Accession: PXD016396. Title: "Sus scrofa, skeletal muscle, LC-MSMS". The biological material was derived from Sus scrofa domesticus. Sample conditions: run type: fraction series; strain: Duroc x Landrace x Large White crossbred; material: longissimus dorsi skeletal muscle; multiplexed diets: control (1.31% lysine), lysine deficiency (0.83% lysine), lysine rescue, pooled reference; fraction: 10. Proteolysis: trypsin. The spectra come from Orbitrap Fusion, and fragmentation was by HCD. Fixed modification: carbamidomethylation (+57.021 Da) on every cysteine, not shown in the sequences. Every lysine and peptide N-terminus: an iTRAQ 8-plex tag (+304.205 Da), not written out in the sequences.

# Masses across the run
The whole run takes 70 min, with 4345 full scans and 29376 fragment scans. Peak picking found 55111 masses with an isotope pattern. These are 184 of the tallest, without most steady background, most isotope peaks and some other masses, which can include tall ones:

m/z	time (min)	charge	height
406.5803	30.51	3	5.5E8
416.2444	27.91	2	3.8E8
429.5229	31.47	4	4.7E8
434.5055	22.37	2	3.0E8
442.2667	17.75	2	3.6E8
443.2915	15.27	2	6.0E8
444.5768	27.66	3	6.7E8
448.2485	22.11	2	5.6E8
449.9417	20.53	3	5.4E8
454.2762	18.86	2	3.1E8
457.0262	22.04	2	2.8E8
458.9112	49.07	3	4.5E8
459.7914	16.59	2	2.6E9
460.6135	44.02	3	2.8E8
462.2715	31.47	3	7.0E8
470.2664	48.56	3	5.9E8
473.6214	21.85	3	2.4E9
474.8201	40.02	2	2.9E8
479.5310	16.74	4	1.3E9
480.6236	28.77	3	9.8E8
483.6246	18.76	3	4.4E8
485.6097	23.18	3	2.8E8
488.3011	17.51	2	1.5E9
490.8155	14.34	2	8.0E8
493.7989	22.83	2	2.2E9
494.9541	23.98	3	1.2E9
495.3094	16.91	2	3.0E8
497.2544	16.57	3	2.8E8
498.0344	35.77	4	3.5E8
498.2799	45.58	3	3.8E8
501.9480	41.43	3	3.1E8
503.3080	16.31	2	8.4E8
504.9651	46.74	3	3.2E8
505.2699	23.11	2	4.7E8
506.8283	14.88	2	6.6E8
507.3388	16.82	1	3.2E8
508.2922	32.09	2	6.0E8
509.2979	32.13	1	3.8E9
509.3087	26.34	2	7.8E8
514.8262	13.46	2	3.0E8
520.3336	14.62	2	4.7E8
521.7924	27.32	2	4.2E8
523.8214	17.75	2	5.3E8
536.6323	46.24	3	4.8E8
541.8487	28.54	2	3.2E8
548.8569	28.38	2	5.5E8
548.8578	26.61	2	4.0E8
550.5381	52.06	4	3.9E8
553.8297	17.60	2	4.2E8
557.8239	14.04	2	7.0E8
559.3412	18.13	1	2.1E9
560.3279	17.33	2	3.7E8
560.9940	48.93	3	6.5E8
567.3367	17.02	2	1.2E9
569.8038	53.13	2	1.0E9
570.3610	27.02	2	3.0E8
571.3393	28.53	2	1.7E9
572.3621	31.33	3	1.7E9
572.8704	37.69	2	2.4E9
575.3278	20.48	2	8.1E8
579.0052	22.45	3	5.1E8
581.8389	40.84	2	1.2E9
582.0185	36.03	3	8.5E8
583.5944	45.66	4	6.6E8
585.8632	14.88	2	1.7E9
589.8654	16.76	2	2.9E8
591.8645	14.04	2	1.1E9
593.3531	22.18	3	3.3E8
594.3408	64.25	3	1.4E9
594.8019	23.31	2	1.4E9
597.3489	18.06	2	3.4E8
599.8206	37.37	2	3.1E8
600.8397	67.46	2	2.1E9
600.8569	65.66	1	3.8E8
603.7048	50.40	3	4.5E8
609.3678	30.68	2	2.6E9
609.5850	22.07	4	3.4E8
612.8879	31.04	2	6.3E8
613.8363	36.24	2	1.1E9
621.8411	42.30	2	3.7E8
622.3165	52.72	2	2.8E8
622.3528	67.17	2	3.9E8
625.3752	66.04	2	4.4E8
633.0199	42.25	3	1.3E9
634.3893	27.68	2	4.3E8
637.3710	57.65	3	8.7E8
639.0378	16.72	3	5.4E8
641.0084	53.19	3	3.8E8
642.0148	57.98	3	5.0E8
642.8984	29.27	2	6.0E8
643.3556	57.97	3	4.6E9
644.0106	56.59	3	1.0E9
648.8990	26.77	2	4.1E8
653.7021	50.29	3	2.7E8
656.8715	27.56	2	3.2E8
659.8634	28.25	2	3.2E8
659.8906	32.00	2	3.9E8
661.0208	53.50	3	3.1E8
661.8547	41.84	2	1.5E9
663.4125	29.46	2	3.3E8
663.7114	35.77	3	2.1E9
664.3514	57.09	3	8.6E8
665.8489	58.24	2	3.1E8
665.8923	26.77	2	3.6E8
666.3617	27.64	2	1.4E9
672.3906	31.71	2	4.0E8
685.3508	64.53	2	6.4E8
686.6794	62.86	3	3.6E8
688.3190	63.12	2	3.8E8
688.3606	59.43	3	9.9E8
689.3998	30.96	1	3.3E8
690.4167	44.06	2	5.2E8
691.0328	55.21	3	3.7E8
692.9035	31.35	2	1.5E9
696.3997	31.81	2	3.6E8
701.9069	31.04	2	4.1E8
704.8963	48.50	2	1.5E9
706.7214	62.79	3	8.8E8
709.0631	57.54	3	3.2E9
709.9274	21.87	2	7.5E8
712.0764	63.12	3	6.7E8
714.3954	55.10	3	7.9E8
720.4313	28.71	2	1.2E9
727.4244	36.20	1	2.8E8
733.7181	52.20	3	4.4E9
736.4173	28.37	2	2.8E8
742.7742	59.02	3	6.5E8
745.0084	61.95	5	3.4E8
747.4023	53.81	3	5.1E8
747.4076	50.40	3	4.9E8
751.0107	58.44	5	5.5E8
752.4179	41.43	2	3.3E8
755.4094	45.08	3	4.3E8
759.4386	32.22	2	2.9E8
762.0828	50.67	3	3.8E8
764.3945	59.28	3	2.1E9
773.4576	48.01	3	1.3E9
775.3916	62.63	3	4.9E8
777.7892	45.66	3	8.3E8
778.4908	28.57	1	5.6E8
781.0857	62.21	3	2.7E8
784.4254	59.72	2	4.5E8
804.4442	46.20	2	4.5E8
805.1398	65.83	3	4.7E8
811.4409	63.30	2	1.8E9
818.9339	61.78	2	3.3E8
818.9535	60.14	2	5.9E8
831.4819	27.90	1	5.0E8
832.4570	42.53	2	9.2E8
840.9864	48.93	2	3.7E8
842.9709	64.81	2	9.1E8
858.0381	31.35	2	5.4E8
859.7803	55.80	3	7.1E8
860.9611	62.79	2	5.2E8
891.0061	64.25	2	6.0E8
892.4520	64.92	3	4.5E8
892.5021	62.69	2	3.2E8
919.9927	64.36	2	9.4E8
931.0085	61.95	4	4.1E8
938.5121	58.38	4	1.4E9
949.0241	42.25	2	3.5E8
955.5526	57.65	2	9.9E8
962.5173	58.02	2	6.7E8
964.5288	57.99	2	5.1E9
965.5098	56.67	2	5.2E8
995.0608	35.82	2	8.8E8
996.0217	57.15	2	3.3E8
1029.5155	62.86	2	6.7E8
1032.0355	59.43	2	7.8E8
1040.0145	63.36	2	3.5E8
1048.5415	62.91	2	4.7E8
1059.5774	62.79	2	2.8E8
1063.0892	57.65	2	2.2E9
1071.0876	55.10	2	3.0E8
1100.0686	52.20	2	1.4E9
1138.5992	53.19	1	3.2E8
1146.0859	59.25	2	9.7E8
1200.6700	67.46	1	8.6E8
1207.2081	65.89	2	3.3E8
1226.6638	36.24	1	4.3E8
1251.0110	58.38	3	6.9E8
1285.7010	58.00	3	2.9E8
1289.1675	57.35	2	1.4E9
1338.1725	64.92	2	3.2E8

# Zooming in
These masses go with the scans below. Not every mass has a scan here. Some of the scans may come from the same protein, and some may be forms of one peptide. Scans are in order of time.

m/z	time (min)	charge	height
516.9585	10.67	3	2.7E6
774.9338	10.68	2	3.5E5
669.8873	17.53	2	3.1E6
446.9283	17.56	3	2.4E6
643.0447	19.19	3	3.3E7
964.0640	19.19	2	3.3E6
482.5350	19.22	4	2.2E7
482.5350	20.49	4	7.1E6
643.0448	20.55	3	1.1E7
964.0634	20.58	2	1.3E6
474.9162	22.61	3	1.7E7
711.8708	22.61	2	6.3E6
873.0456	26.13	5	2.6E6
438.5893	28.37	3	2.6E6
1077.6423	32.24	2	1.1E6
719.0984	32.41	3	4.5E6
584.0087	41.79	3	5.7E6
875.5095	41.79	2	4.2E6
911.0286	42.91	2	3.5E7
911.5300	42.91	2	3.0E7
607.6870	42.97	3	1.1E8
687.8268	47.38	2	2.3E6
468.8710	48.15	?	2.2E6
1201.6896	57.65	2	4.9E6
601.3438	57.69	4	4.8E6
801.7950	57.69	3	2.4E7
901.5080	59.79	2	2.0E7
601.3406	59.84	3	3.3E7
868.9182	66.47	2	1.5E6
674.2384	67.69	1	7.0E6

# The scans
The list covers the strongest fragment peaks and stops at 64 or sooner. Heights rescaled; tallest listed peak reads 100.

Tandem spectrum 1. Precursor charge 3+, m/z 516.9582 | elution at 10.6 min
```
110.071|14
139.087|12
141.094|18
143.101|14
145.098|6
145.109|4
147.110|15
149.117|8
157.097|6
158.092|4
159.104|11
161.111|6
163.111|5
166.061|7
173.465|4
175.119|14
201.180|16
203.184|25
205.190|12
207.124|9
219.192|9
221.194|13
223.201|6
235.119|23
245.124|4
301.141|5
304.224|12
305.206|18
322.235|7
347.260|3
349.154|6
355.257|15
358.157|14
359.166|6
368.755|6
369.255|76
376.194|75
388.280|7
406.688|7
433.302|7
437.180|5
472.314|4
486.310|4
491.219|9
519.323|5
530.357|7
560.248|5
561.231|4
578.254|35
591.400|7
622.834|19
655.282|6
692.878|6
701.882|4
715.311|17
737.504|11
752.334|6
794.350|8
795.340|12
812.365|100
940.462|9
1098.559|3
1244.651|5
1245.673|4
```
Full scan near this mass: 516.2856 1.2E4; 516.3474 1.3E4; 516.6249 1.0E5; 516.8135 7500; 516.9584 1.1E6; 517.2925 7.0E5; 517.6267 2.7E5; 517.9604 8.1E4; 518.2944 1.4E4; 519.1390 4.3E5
Possible sequences:
1. KPHSDGGSR 99%
Protein: Titin (A0A480SN35)
Peak annotations: 110.07: imm. H, 158.09: y1-NH3, 175.12: y1, 207.12: int. PH-CO, 235.12: int. PH, 245.12: y2-NH3, 349.15: y7-H2O²⁺, 358.16: y7²⁺, 359.17: y4-NH3, 369.26: b1²⁺, 376.19: y4, 406.69: y8²⁺, 437.18: int. PHSD, 486.31: b3²⁺, 491.22: y5, 560.25: y6-H2O, 561.23: y6-NH3, 578.25: y6, 715.31: y7, 737.50: b1, 794.35: y8-H2O, 795.34: y8-NH3, 812.37: y8

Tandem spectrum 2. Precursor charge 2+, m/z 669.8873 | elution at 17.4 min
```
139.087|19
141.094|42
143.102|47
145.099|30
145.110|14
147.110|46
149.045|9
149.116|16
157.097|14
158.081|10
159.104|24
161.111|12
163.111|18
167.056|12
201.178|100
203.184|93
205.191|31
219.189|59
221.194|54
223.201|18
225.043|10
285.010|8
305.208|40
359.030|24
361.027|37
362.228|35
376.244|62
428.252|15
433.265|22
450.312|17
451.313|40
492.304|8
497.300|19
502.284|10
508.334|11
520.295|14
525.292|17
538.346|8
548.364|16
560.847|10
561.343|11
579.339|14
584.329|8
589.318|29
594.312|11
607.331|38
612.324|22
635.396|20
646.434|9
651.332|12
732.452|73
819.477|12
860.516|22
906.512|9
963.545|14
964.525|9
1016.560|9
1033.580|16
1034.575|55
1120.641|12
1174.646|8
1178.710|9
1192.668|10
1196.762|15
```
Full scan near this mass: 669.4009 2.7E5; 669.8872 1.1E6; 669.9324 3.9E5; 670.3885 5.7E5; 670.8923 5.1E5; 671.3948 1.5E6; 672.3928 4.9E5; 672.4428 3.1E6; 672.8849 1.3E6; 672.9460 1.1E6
Possible sequences:
1. AGSSPPSK 99%
Protein: Titin (A0A480SN35)
Peak annotations: 305.21: tag ion, 376.24: b1, 433.27: b2, 451.31: y1, 492.30: a3, 502.28: b3-H2O, 520.30: b3, 538.35: y2, 589.32: b4-H2O, 607.33: b4, 635.40: y3, 732.45: y4, 819.48: y5, 906.51: y6, 963.55: y7

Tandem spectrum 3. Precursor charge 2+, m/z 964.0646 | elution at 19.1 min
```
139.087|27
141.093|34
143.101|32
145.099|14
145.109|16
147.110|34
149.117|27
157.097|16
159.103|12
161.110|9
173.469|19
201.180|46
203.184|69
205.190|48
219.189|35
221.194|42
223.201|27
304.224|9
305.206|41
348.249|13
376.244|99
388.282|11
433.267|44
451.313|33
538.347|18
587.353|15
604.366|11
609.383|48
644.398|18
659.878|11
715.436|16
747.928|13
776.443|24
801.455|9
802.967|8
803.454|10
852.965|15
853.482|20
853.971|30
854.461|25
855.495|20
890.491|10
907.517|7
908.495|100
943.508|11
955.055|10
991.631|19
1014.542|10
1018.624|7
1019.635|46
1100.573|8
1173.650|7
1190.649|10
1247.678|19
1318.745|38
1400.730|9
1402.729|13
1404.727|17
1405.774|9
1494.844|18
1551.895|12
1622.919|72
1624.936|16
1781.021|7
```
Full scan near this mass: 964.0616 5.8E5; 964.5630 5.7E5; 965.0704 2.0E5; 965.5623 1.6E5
Possible sequences:
1. AGPGKPSDASK 99%
Protein: Titin (A0A480SN35)
Peak annotations: 348.25: a1, 376.24: b1, 433.27: b2, 451.31: y1, 538.35: y2, 587.35: b4, 609.38: y3, 644.40: int. GPGK, 659.88: b8²⁺, 747.93: y9²⁺, 776.44: y10²⁺, 890.49: y6-H2O, 908.50: y6, 955.06: precursor-H2O²⁺, 1019.64: b5, 1318.75: b8, 1494.84: y9, 1551.90: y10

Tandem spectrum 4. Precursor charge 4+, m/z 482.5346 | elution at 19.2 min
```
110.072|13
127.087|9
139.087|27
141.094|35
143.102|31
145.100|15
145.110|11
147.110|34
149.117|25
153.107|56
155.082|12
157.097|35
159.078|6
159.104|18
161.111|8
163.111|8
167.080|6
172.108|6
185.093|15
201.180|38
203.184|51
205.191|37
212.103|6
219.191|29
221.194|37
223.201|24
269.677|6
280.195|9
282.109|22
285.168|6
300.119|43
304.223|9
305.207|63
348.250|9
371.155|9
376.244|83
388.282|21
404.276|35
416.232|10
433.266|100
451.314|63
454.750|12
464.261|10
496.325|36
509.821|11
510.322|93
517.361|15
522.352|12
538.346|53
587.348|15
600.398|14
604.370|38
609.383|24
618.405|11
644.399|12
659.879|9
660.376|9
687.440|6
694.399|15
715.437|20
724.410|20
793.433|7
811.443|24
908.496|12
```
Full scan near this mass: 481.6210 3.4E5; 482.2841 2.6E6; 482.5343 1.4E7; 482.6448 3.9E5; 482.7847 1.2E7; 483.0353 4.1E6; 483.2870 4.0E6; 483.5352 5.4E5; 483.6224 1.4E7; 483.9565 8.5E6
The same neutral mass as scan 3, at another charge and at about the same time. Recurring here: that scan's b1, b2, b4, b8²⁺, y1, y2, y3 and y6.
Possible sequences:
1. AGPGKPSDASK 99%
Protein: Titin (A0A480SN35)
Peak annotations: 212.10: int. GPG, 269.68: y2²⁺, 282.11: int. PSD-H2O, 300.12: int. PSD, 348.25: a1, 371.16: int. PSDA, 376.24: b1, 433.27: b2, 451.31: y1, 454.75: y6²⁺, 510.32: b5²⁺, 538.35: y2, 587.35: b4, 609.38: y3, 644.40: int. GPGK, 659.88: b8²⁺, 660.38: b8²⁺+i, 724.41: y4, 793.43: y5-H2O, 811.44: y5, 908.50: y6

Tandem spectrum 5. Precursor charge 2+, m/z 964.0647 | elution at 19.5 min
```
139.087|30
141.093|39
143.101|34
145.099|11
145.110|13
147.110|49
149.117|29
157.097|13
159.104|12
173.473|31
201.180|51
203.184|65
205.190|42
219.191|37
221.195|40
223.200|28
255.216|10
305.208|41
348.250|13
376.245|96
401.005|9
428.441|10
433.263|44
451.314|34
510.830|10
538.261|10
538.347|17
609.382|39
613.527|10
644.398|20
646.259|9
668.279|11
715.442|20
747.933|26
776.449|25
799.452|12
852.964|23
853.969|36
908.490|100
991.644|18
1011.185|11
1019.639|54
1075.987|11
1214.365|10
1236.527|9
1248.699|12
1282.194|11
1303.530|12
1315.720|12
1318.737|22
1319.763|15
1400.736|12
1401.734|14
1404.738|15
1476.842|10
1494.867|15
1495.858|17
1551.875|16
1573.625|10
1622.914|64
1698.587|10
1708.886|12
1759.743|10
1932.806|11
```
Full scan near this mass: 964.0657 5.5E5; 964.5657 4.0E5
The same precursor as scan 3 and at about the same time. Shared peaks include that scan's y1, y2, y3, y6, y9, y9²⁺, y10 and y10²⁺.
Possible sequences:
1. AGPGKPSDASK 99%
Protein: Titin (A0A480SN35)
Peak annotations: 305.21: tag ion, 348.25: a1, 376.25: b1, 433.26: b2, 451.31: y1, 538.35: y2, 609.38: y3, 644.40: int. GPGK, 747.93: y9²⁺, 776.45: y10²⁺, 908.49: y6, 991.64: a5, 1019.64: b5, 1318.74: b8, 1476.84: b10, 1494.87: y9, 1495.86: y9+i, 1551.88: y10

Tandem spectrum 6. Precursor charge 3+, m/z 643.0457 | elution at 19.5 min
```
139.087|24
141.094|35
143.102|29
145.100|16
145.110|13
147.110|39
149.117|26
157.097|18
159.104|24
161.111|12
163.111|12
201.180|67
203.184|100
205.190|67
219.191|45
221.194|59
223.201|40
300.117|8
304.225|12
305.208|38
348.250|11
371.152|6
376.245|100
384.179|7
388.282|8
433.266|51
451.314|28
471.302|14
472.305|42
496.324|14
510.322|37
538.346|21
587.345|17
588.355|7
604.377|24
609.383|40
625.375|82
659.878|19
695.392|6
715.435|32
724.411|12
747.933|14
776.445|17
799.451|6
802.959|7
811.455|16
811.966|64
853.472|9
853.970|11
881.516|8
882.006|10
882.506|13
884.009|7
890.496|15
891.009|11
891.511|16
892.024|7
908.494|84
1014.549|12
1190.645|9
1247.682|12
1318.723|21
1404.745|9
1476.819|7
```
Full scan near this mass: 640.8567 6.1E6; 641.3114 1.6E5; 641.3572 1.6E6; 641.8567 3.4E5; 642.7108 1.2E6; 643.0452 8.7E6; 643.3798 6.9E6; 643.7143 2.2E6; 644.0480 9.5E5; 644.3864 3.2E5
The same neutral mass as scan 5, in a different charge state and at about the same time. Recurring here: that scan's b2, b10, y1, y2, y3, y6, y9²⁺ and y10²⁺.
Possible sequences:
1. AGPGKPSDASK 99%
Protein: Titin (A0A480SN35)
Peak annotations: 300.12: int. PSD, 305.21: tag ion, 348.25: a1, 371.15: int. PSDA, 376.25: b1, 433.27: b2, 451.31: y1, 510.32: b5²⁺, 538.35: y2, 587.35: b4, 609.38: y3, 659.88: b8²⁺, 695.39: b9²⁺, 724.41: y4, 747.93: y9²⁺, 776.45: y10²⁺, 890.50: y6-H2O, 908.49: y6, 1476.82: b10

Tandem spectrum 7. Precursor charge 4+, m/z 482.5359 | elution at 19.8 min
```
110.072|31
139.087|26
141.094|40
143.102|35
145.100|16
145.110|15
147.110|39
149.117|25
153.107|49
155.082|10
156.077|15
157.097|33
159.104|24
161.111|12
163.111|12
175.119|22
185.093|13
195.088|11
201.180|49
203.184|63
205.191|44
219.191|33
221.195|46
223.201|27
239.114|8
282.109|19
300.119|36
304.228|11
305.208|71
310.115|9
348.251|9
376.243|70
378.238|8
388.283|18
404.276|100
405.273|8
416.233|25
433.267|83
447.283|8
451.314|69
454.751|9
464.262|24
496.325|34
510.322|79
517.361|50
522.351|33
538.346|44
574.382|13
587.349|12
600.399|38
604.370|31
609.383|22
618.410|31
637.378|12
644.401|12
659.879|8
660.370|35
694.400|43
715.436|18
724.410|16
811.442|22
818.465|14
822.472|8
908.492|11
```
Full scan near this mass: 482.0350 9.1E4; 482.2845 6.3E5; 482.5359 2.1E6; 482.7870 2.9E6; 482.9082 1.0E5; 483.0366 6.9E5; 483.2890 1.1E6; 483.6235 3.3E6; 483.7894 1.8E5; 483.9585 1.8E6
Same neutral mass as scan 3, at another charge. Shared peaks include that scan's b1, b2, b8²⁺, y1, y2, y3 and y6.
Possible sequences:
1. AGPGKPSDASK 99%
Protein: Titin (A0A480SN35)
Peak annotations: 282.11: int. PSD-H2O, 300.12: int. PSD, 305.21: tag ion, 348.25: a1, 376.24: b1, 405.27: a2, 433.27: b2, 451.31: y1, 454.75: y6²⁺, 510.32: b5²⁺, 538.35: y2, 609.38: y3, 644.40: int. GPGK, 659.88: b8²⁺, 724.41: y4, 811.44: y5, 908.49: y6

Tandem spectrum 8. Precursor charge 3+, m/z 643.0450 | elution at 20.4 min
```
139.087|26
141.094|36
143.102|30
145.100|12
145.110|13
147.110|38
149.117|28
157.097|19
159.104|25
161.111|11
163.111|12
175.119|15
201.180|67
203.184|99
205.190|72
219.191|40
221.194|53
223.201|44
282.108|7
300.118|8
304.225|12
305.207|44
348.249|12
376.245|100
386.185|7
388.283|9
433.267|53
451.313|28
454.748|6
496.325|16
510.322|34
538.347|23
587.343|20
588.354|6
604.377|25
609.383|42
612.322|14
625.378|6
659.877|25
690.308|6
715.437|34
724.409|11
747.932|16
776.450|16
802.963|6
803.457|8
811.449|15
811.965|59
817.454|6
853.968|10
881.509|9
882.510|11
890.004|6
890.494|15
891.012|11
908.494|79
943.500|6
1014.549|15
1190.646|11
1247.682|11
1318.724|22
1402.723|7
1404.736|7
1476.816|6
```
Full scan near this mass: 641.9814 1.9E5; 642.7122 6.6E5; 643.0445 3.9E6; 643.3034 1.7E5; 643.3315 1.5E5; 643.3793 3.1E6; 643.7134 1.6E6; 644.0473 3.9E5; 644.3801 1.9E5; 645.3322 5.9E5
The same neutral mass as scan 7, at another charge. The peaks in common include scan 7's b8²⁺, y1, y2, y3, y4, y5, y6 and y6²⁺.
Possible sequences:
1. AGPGKPSDASK 99%
Protein: Titin (A0A480SN35)
Peak annotations: 282.11: int. PSD-H2O, 300.12: int. PSD, 348.25: a1, 376.25: b1, 433.27: b2, 451.31: y1, 454.75: y6²⁺, 510.32: b5²⁺, 538.35: y2, 587.34: b4, 609.38: y3, 659.88: b8²⁺, 724.41: y4, 747.93: y9²⁺, 776.45: y10²⁺, 811.45: y5, 890.49: y6-H2O, 908.49: y6, 1476.82: b10

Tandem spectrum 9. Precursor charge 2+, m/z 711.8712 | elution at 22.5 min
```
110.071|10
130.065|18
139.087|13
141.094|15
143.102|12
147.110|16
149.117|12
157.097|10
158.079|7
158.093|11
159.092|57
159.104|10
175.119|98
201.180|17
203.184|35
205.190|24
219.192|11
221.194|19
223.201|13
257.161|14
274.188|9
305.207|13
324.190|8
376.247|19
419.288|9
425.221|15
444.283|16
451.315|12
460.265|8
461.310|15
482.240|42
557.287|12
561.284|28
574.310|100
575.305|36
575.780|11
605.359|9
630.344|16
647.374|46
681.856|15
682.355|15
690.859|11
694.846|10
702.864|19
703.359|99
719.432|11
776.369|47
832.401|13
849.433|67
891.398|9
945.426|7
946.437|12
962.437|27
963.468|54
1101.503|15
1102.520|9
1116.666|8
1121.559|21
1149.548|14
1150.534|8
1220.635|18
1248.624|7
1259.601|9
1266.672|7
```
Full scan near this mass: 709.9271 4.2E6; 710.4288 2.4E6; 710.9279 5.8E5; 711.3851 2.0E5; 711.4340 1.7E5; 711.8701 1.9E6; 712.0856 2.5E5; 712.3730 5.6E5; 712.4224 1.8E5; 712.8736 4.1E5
Possible sequences:
1. RADSDNWVR 99%
Protein: Titin (A0A480SN35)
Peak annotations: 158.09: y1-NH3, 159.09: imm. W, 175.12: y1, 257.16: y2-NH3, 274.19: y2, 425.22: b5²⁺, 460.27: y3, 461.31: b1, 482.24: b6²⁺, 557.29: y4-NH3, 574.31: y4, 630.34: b3-NH3, 647.37: b3, 702.86: precursor-H2O²⁺, 703.36: precursor-NH3²⁺, 776.37: y6, 832.40: b5-NH3, 849.43: b5, 891.40: y7, 946.44: b6-NH3, 962.44: y8, 963.47: b6, 1121.56: a7, 1149.55: b7, 1220.64: a8, 1248.62: b8

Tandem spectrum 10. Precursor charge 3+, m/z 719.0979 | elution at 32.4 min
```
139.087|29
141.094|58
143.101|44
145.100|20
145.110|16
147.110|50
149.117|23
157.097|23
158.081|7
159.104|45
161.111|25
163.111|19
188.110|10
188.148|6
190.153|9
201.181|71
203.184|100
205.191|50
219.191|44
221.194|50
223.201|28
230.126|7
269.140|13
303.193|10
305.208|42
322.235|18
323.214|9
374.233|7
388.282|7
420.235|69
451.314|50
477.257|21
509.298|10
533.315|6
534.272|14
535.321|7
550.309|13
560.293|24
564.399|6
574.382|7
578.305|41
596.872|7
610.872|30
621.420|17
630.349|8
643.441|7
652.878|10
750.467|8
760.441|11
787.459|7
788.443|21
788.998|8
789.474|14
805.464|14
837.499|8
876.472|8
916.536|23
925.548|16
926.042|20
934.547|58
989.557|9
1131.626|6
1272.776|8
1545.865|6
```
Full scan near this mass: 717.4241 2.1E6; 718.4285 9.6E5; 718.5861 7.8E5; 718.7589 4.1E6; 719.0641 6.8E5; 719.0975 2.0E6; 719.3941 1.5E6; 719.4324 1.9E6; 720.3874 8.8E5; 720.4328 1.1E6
Possible sequences:
1. DGTPLKPSEGIK isolated at M+1 99%
Protein: Titin (A0A480SN35)
Peak annotations: 420.24: b1, 451.31: y1, 477.26: b2, 550.31: a3, 560.29: b3-H2O, 564.40: y2, 578.31: b3, 610.87: b6²⁺, 621.42: y3, 643.44: int. PLK, 750.47: y4, 760.44: a5, 788.44: b5, 789.00: y9²⁺, 837.50: y5, 916.54: y6-H2O, 934.55: y6

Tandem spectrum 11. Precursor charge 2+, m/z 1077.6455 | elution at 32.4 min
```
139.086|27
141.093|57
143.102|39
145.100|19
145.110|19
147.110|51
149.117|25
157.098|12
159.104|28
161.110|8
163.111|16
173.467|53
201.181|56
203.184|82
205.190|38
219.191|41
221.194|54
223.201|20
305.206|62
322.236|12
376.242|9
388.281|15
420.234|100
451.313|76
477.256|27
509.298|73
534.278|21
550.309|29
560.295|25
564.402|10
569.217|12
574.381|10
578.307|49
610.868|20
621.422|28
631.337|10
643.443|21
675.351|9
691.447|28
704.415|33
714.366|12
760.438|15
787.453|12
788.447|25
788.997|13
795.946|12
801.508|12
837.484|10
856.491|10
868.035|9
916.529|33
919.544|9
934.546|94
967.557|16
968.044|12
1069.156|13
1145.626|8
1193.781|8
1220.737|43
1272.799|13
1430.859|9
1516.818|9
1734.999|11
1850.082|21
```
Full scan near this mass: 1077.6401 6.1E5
Possible sequences:
1. DGTPLKPSEGIK 99%
Protein: Titin (A0A480SN35)
Peak annotations: 420.23: b1, 451.31: y1, 477.26: b2, 550.31: a3, 560.30: b3-H2O, 564.40: y2, 578.31: b3, 610.87: b6²⁺, 621.42: y3, 643.44: int. PLK, 675.35: b4, 787.45: b10-NH3²⁺, 788.45: b5, 789.00: y9²⁺, 795.95: b10²⁺, 837.48: y5, 868.04: y11²⁺, 916.53: y6-H2O, 934.55: y6, 1069.16: precursor-NH3²⁺, 1220.74: b6, 1516.82: b9-NH3

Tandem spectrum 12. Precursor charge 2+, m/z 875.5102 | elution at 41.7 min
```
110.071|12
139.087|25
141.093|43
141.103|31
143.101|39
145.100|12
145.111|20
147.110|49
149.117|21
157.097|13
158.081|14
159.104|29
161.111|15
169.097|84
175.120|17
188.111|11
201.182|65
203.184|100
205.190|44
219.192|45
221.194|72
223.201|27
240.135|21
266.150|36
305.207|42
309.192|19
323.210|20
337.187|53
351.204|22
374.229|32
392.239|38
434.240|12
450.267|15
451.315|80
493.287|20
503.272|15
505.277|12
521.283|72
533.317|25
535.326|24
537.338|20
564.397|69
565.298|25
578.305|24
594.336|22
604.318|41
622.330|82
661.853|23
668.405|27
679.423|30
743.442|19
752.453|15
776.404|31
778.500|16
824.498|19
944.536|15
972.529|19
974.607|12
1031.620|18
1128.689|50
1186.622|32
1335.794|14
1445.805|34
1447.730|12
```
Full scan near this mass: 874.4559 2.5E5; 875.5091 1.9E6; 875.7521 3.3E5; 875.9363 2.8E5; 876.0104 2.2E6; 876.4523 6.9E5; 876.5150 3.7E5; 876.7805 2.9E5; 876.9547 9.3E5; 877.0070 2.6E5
Possible sequences:
1. SETPGPVVDLK 99%
Protein: Titin (A0A480SN35)
Peak annotations: 305.21: tag ion, 392.24: b1, 450.27: int. PGPVV, 451.32: y1, 493.29: a2, 503.27: b2-H2O, 521.28: b2, 564.40: y2, 594.34: a3, 604.32: b3-H2O, 622.33: b3, 679.42: y3, 776.40: b5, 778.50: y4, 972.53: b7, 974.61: y6, 1031.62: y7, 1128.69: y8, 1186.62: b9

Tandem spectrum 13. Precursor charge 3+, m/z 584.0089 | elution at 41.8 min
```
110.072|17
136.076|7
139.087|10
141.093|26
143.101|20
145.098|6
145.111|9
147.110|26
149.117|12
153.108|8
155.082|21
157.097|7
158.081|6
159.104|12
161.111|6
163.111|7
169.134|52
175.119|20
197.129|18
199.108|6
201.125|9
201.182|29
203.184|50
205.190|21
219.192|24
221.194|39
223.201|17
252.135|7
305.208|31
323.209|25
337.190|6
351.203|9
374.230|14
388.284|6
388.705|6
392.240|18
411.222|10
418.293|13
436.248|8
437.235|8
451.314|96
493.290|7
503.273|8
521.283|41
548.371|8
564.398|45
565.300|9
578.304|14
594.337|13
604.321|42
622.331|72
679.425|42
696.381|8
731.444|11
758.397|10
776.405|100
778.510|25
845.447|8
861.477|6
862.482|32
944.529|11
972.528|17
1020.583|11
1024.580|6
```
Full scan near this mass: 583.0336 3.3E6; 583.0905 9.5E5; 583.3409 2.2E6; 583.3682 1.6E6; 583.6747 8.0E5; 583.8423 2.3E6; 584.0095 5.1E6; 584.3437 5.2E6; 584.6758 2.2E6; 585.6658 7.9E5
The same neutral mass as scan 12, at another charge and at about the same time. Shared peaks include that scan's b1, b2, b3, b5, b7, y1, y2 and y3.
Possible sequences:
1. SETPGPVVDLK 99%
Protein: Titin (A0A480SN35)
Peak annotations: 155.08: int. PG, 169.13: int. PV-CO, 197.13: int. PV, 199.11: int. TP, 351.20: int. PGPV, 392.24: b1, 411.22: int. PVVD, 451.31: y1, 493.29: a2, 503.27: b2-H2O, 521.28: b2, 564.40: y2, 594.34: a3, 604.32: b3-H2O, 622.33: b3, 679.43: y3, 758.40: b5-H2O, 776.41: b5, 944.53: a7, 972.53: b7

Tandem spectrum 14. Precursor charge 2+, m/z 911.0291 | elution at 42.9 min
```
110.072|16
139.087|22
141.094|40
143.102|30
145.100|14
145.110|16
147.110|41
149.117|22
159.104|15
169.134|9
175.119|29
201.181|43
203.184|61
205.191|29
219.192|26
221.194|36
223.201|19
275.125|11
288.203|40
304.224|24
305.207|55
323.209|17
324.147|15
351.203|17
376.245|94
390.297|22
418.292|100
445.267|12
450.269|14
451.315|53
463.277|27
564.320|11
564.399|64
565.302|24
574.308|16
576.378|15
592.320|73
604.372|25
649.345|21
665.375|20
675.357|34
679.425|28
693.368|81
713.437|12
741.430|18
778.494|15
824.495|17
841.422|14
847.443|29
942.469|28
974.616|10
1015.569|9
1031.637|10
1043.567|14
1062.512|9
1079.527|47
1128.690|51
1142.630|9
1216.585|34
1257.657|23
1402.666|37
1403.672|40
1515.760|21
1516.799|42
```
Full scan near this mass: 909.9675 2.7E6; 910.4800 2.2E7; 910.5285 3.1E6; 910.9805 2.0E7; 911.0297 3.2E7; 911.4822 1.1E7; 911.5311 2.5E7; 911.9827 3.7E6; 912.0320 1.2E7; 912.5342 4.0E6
Against scan 12, this peptide measures about 71.04 Da heavier. The peaks in common include that scan's y1, y2, y3, y4, y6, y7 and y8. Shifted by that mass: scan 12's b1 to 463.28 (b2 here), b2 to 592.32 (b3 here), b3 to 693.37 (b4 here), b5 to 847.44 (b6 here), b7 to 1043.57 (b8 here).
Possible sequences:
1. ASETPGPVVDLK 99%
Protein: Titin (A0A480SN35)
Peak annotations: 351.20: int. PGPV, 376.25: b1, 445.27: b2-H2O, 450.27: int. PGPVV, 451.32: y1, 463.28: b2, 564.40: y2, 574.31: b3-H2O, 592.32: b3, 665.38: a4, 675.36: b4-H2O, 679.43: y3, 693.37: b4, 778.49: y4, 847.44: b6, 974.62: y6, 1015.57: a8, 1031.64: y7, 1043.57: b8, 1128.69: y8, 1142.63: b9, 1257.66: b10

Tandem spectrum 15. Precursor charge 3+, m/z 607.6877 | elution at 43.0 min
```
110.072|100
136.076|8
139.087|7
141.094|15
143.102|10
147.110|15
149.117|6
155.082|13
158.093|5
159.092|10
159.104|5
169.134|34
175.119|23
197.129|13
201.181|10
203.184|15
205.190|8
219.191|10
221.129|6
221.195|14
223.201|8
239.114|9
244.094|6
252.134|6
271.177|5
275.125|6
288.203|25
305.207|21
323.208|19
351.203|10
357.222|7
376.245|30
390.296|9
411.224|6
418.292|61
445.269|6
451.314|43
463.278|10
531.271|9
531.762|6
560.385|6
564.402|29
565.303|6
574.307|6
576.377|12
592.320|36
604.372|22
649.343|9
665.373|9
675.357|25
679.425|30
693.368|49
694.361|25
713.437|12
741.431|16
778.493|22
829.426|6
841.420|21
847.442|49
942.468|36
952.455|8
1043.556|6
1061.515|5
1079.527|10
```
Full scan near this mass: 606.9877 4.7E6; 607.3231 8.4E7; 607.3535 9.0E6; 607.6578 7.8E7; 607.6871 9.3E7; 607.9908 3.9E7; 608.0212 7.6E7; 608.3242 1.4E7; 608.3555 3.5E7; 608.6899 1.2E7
Same neutral mass as scan 14, at another charge and at about the same time. The peaks in common include scan 14's b3, b4, b6, b8, y1, y2, y3 and y4.
Possible sequences:
1. ASETPGPVVDLK 99%
Protein: Titin (A0A480SN35)
Peak annotations: 252.13: int. PGP, 351.20: int. PGPV, 376.25: b1, 411.22: int. PVVD, 445.27: b2-H2O, 451.31: y1, 463.28: b2, 564.40: y2, 574.31: b3-H2O, 592.32: b3, 665.37: a4, 675.36: b4-H2O, 679.43: y3, 693.37: b4, 778.49: y4, 829.43: b6-H2O, 847.44: b6, 1043.56: b8

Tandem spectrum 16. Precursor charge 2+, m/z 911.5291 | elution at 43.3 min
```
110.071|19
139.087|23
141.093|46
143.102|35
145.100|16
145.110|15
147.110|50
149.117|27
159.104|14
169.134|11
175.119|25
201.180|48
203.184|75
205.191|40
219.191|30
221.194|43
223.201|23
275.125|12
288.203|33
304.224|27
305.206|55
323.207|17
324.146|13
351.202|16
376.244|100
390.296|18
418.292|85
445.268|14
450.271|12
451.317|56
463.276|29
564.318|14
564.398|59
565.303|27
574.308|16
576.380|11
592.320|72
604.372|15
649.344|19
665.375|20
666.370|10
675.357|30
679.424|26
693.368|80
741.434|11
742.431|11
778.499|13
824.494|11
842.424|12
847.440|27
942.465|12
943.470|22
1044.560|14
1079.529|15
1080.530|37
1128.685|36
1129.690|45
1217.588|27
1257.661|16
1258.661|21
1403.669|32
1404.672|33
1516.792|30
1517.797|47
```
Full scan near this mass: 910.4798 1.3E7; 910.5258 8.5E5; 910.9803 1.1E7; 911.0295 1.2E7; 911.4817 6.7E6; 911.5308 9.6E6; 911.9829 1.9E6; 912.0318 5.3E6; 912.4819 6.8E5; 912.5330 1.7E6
Possible sequences:
1. ASETPGPVVDLK isolated at M+1 99%
Protein: Titin (A0A480SN35)
Peak annotations: 351.20: int. PGPV, 376.24: b1, 445.27: b2-H2O, 450.27: int. PGPVV, 451.32: y1, 463.28: b2, 564.40: y2, 574.31: b3-H2O, 592.32: b3, 665.38: a4, 675.36: b4-H2O, 679.42: y3, 693.37: b4, 778.50: y4, 847.44: b6, 1128.69: y8, 1129.69: y8+i, 1257.66: b10, 1258.66: b10+i

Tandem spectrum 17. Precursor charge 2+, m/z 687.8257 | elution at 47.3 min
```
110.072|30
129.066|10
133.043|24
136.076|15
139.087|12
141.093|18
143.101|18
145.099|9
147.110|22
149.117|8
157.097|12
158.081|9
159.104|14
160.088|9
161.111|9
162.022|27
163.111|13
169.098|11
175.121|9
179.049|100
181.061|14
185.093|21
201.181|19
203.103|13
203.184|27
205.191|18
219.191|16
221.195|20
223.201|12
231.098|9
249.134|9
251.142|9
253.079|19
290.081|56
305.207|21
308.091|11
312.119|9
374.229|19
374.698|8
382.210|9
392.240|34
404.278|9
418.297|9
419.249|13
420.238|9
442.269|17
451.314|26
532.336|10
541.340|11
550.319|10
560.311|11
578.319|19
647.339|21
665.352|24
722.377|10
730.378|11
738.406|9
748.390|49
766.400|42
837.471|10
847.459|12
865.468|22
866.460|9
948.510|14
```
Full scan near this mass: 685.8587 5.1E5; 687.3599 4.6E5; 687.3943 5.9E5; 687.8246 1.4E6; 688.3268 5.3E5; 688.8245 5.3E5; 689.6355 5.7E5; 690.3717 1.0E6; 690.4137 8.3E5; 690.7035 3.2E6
Possible sequences:
1. SWSTVTTEC 99%
Protein: Titin (A0A480SN35)
Peak annotations: 133.04: imm. C(cam), 179.05: y1, 290.08: y2-H2O, 308.09: y2, 392.24: b1, 550.32: a2, 560.31: b2-H2O, 578.32: b2, 647.34: b3-H2O, 665.35: b3, 738.41: a4, 748.39: b4-H2O, 766.40: b4, 837.47: a5, 847.46: b5-H2O, 865.47: b5, 948.51: b6-H2O

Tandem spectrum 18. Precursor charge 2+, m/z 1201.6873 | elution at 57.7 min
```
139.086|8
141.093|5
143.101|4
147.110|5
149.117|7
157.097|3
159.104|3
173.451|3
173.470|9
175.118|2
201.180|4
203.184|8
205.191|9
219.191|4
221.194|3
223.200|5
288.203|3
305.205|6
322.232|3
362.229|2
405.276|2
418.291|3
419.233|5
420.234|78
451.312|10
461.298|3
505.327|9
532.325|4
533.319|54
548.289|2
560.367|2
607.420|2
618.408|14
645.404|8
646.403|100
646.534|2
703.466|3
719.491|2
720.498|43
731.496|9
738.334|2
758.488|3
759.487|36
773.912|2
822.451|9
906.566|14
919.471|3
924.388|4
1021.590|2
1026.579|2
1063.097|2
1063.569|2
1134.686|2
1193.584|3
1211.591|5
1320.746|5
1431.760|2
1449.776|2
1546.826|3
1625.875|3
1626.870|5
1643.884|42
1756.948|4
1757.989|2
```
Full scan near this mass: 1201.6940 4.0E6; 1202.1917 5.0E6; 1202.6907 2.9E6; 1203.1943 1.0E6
Possible sequences:
1. DILIPPEGELDADLRK 99%
Protein: Titin (A0A480SN35)
Peak annotations: 420.23: b1, 451.31: y1, 505.33: a2, 533.32: b2, 607.42: y2, 618.41: a3, 646.40: b3, 703.47: y3-NH3, 720.50: y3, 731.50: a4, 759.49: b4, 773.91: y11²⁺, 822.45: y12²⁺, 906.57: y5, 1021.59: y6, 1134.69: y7, 1320.75: y9, 1431.76: y10-H2O, 1449.78: y10, 1546.83: y11, 1625.88: y12-H2O, 1626.87: y12-NH3, 1643.88: y12, 1756.95: y13

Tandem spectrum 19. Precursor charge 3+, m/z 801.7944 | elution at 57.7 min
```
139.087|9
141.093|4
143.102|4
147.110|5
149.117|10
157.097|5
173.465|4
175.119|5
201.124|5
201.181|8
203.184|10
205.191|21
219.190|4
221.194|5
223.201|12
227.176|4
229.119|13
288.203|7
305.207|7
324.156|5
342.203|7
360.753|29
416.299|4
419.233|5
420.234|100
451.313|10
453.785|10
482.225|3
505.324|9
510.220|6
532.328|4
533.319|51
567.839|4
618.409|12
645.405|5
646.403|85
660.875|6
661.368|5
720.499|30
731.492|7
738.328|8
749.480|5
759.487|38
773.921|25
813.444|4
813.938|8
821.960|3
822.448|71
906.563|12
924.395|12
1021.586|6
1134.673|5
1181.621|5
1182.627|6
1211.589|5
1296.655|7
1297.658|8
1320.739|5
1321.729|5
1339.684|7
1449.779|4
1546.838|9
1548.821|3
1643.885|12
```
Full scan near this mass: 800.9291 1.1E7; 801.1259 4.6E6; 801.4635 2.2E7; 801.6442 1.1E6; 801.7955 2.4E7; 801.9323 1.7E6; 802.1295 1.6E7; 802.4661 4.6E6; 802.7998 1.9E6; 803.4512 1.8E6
Possible sequences:
1. DILIPPEGELDADLRK isolated at M+1 99%
Protein: Titin (A0A480SN35)
Peak annotations: 201.12: int. LD-CO, 227.18: int. IL, 229.12: int. LD, 324.16: int. PPE, 360.75: y3²⁺, 420.23: b1, 451.31: y1, 453.79: y5²⁺, 505.32: a2, 510.22: int. PPEGE, 533.32: b2, 567.84: y7²⁺, 618.41: a3, 646.40: b3, 660.88: y9²⁺, 720.50: y3, 731.49: a4, 759.49: b4, 773.92: y11²⁺, 813.44: y12-H2O²⁺, 813.94: y12-NH3²⁺, 822.45: y12²⁺, 906.56: y5, 1021.59: y6, 1134.67: y7, 1320.74: y9, 1449.78: y10, 1546.84: y11, 1643.89: y12

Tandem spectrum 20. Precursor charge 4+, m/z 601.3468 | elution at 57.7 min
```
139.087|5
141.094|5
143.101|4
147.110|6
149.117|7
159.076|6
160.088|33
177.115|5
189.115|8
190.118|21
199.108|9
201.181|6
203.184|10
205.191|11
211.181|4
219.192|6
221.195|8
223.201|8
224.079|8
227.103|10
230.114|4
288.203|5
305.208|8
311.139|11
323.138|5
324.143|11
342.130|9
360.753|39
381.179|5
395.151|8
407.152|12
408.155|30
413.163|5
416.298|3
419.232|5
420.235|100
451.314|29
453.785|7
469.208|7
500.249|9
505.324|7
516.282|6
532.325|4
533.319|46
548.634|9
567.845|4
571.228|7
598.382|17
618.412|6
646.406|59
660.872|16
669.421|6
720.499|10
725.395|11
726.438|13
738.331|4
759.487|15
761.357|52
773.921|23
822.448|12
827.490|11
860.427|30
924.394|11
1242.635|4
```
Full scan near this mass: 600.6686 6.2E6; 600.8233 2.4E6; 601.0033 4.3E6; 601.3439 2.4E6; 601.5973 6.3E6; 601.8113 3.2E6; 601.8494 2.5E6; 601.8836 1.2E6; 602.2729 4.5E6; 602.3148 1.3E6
The same neutral mass as scan 18, at another charge and at about the same time. Recurring here: scan 18's b1, b2, b3, b4, y1, y3, y11²⁺ and y12²⁺.
Possible sequences:
1. DILIPPEGELDADLRK 99%
Protein: Titin (A0A480SN35)
Peak annotations: 199.11: int. PE-CO, 227.10: int. PE, 360.75: y3²⁺, 413.16: int. PEGE, 420.24: b1, 451.31: y1, 453.79: y5²⁺, 505.32: a2, 516.28: y11³⁺, 533.32: b2, 548.63: y12³⁺, 567.85: y7²⁺, 618.41: a3, 646.41: b3, 660.87: y9²⁺, 720.50: y3, 725.40: y10²⁺, 759.49: b4, 773.92: y11²⁺, 822.45: y12²⁺

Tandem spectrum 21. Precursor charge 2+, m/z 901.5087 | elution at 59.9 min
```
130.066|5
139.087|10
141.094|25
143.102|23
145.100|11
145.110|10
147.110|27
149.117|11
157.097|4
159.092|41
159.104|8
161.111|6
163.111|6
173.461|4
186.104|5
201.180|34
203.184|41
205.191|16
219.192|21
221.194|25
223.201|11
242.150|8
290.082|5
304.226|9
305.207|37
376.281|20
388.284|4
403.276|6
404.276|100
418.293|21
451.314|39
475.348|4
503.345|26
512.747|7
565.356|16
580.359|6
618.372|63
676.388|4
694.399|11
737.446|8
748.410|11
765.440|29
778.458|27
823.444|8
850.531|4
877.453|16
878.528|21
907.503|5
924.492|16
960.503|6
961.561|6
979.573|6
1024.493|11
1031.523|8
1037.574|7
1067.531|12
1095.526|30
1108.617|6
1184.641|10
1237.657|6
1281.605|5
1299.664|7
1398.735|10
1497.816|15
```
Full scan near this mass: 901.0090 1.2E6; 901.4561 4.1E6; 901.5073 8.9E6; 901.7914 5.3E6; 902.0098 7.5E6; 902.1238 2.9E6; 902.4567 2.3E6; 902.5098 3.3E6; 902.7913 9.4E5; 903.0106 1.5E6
Possible sequences:
1. VVDFLTEENK 99%
Protein: Titin (A0A480SN35)
Peak annotations: 376.28: a1, 404.28: b1, 451.31: y1, 475.35: a2, 503.35: b2, 565.36: y2, 618.37: b3, 676.39: y3-H2O, 694.40: y3, 737.45: a4, 765.44: b4, 823.44: y4, 850.53: a5, 878.53: b5, 924.49: y5, 961.56: b6-H2O, 979.57: b6, 1037.57: y6, 1108.62: b7, 1184.64: y7, 1237.66: b8, 1299.66: y8, 1398.74: y9

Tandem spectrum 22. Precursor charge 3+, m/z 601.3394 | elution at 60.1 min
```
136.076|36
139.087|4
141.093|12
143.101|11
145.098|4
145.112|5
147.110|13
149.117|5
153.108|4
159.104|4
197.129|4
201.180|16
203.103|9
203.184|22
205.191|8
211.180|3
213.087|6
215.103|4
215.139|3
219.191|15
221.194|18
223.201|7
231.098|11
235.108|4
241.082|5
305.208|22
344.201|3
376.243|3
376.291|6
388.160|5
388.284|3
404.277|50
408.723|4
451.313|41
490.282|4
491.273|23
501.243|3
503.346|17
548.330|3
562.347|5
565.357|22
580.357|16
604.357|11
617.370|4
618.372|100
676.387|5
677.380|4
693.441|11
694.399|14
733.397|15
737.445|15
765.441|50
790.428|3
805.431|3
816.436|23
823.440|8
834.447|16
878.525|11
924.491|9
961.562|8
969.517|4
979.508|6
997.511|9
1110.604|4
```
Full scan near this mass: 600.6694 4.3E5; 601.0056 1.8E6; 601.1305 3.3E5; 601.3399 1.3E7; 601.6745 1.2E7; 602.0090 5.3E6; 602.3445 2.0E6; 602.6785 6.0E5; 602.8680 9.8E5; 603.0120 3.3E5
The same neutral mass as scan 21, in a different charge state and at about the same time. Shared peaks include that scan's b3, b4, b5, y1, y2, y3, y4 and y5.
Possible sequences:
1. VVDFLTEENK 99%
Protein: Titin (A0A480SN35)
Peak annotations: 197.13: int. LT-H2O, 203.10: int. TE-CO, 213.09: int. TE-H2O, 215.10: int. VD, 215.14: int. LT, 231.10: int. TE, 305.21: tag ion, 404.28: b1, 451.31: y1, 503.35: b2, 548.33: y2-NH3, 565.36: y2, 618.37: b3, 676.39: y3-H2O, 677.38: y3-NH3, 694.40: y3, 737.45: a4, 765.44: b4, 805.43: y4-H2O, 823.44: y4, 878.53: b5, 924.49: y5, 961.56: b6-H2O

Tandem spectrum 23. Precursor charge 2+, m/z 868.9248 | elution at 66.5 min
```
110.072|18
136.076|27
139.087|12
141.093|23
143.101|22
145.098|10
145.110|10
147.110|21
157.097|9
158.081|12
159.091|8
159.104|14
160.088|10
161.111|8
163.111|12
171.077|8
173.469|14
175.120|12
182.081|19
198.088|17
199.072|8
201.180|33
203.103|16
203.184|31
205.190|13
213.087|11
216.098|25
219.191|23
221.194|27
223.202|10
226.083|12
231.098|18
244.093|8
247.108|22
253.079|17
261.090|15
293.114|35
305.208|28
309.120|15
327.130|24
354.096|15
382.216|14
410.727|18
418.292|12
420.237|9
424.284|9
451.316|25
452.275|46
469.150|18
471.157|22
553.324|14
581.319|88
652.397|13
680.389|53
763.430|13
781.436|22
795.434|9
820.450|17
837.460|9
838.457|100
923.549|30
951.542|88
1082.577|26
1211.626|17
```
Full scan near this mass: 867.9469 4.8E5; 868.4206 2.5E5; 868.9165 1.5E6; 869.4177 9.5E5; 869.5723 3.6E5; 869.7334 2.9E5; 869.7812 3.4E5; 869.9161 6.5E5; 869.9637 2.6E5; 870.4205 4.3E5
Possible sequences:
1. FEVTGLMENTEY 99%
Protein: Titin (A0A480SN35)
Peak annotations: 136.08: imm. Y, 182.08: y1, 198.09: int. NT-H2O, 203.10: int. TE-CO, 213.09: int. TE-H2O, 216.10: int. NT, 226.08: int. EN-H2O, 231.10: int. TE, 244.09: int. EN, 261.09: int. ME, 293.11: y2-H2O, 424.28: a1, 452.28: b1, 553.32: a2, 581.32: b2, 652.40: a3, 680.39: b3, 763.43: b4-H2O, 781.44: b4, 820.45: b5-H2O, 838.46: b5, 923.55: a6, 951.54: b6, 1082.58: b7, 1211.63: b8

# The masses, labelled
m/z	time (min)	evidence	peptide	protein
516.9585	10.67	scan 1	KPHSDGGSR	Titin (A0A480SN35)
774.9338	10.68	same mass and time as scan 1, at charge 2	KPHSDGGSR	Titin (A0A480SN35)
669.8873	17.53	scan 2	AGSSPPSK	Titin (A0A480SN35)
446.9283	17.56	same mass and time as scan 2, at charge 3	AGSSPPSK	Titin (A0A480SN35)
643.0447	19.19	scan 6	AGPGKPSDASK	Titin (A0A480SN35)
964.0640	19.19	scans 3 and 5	AGPGKPSDASK	Titin (A0A480SN35)
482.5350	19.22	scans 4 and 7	AGPGKPSDASK	Titin (A0A480SN35)
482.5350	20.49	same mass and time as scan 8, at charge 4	AGPGKPSDASK	Titin (A0A480SN35)
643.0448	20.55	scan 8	AGPGKPSDASK	Titin (A0A480SN35)
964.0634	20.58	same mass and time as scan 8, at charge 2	AGPGKPSDASK	Titin (A0A480SN35)
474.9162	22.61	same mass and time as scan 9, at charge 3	RADSDNWVR	Titin (A0A480SN35)
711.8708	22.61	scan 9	RADSDNWVR	Titin (A0A480SN35)
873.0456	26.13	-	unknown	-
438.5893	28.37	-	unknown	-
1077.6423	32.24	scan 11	DGTPLKPSEGIK	Titin (A0A480SN35)
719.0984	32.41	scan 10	DGTPLKPSEGIK isolated at M+1	Titin (A0A480SN35)
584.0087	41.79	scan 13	SETPGPVVDLK	Titin (A0A480SN35)
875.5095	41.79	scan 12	SETPGPVVDLK	Titin (A0A480SN35)
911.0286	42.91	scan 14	ASETPGPVVDLK	Titin (A0A480SN35)
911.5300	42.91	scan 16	ASETPGPVVDLK isolated at M+1	Titin (A0A480SN35)
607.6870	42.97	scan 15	ASETPGPVVDLK	Titin (A0A480SN35)
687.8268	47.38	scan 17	SWSTVTTEC	Titin (A0A480SN35)
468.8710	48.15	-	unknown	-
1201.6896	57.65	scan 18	DILIPPEGELDADLRK	Titin (A0A480SN35)
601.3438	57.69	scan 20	DILIPPEGELDADLRK	Titin (A0A480SN35)
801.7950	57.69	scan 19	DILIPPEGELDADLRK isolated at M+1	Titin (A0A480SN35)
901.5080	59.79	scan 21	VVDFLTEENK	Titin (A0A480SN35)
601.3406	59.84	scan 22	VVDFLTEENK	Titin (A0A480SN35)
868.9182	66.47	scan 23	FEVTGLMENTEY	Titin (A0A480SN35)
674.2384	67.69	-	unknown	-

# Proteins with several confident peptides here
- Scans 1, 2, 3, 4, 5, 6, 7, 8, 9, 10, 11, 12, 13, 14, 15, 16, 17, 18, 19, 20, 21, 22 and 23: 11 peptides of Titin (A0A480SN35). These scans cover residues 13947-13954, 14107-14118, 14343-14353, 14404-14412, 14424-14435, 14461-14476, 14607-14615, 14655-14666, 14681-14689 and 14694-14703 of its 28113 residues.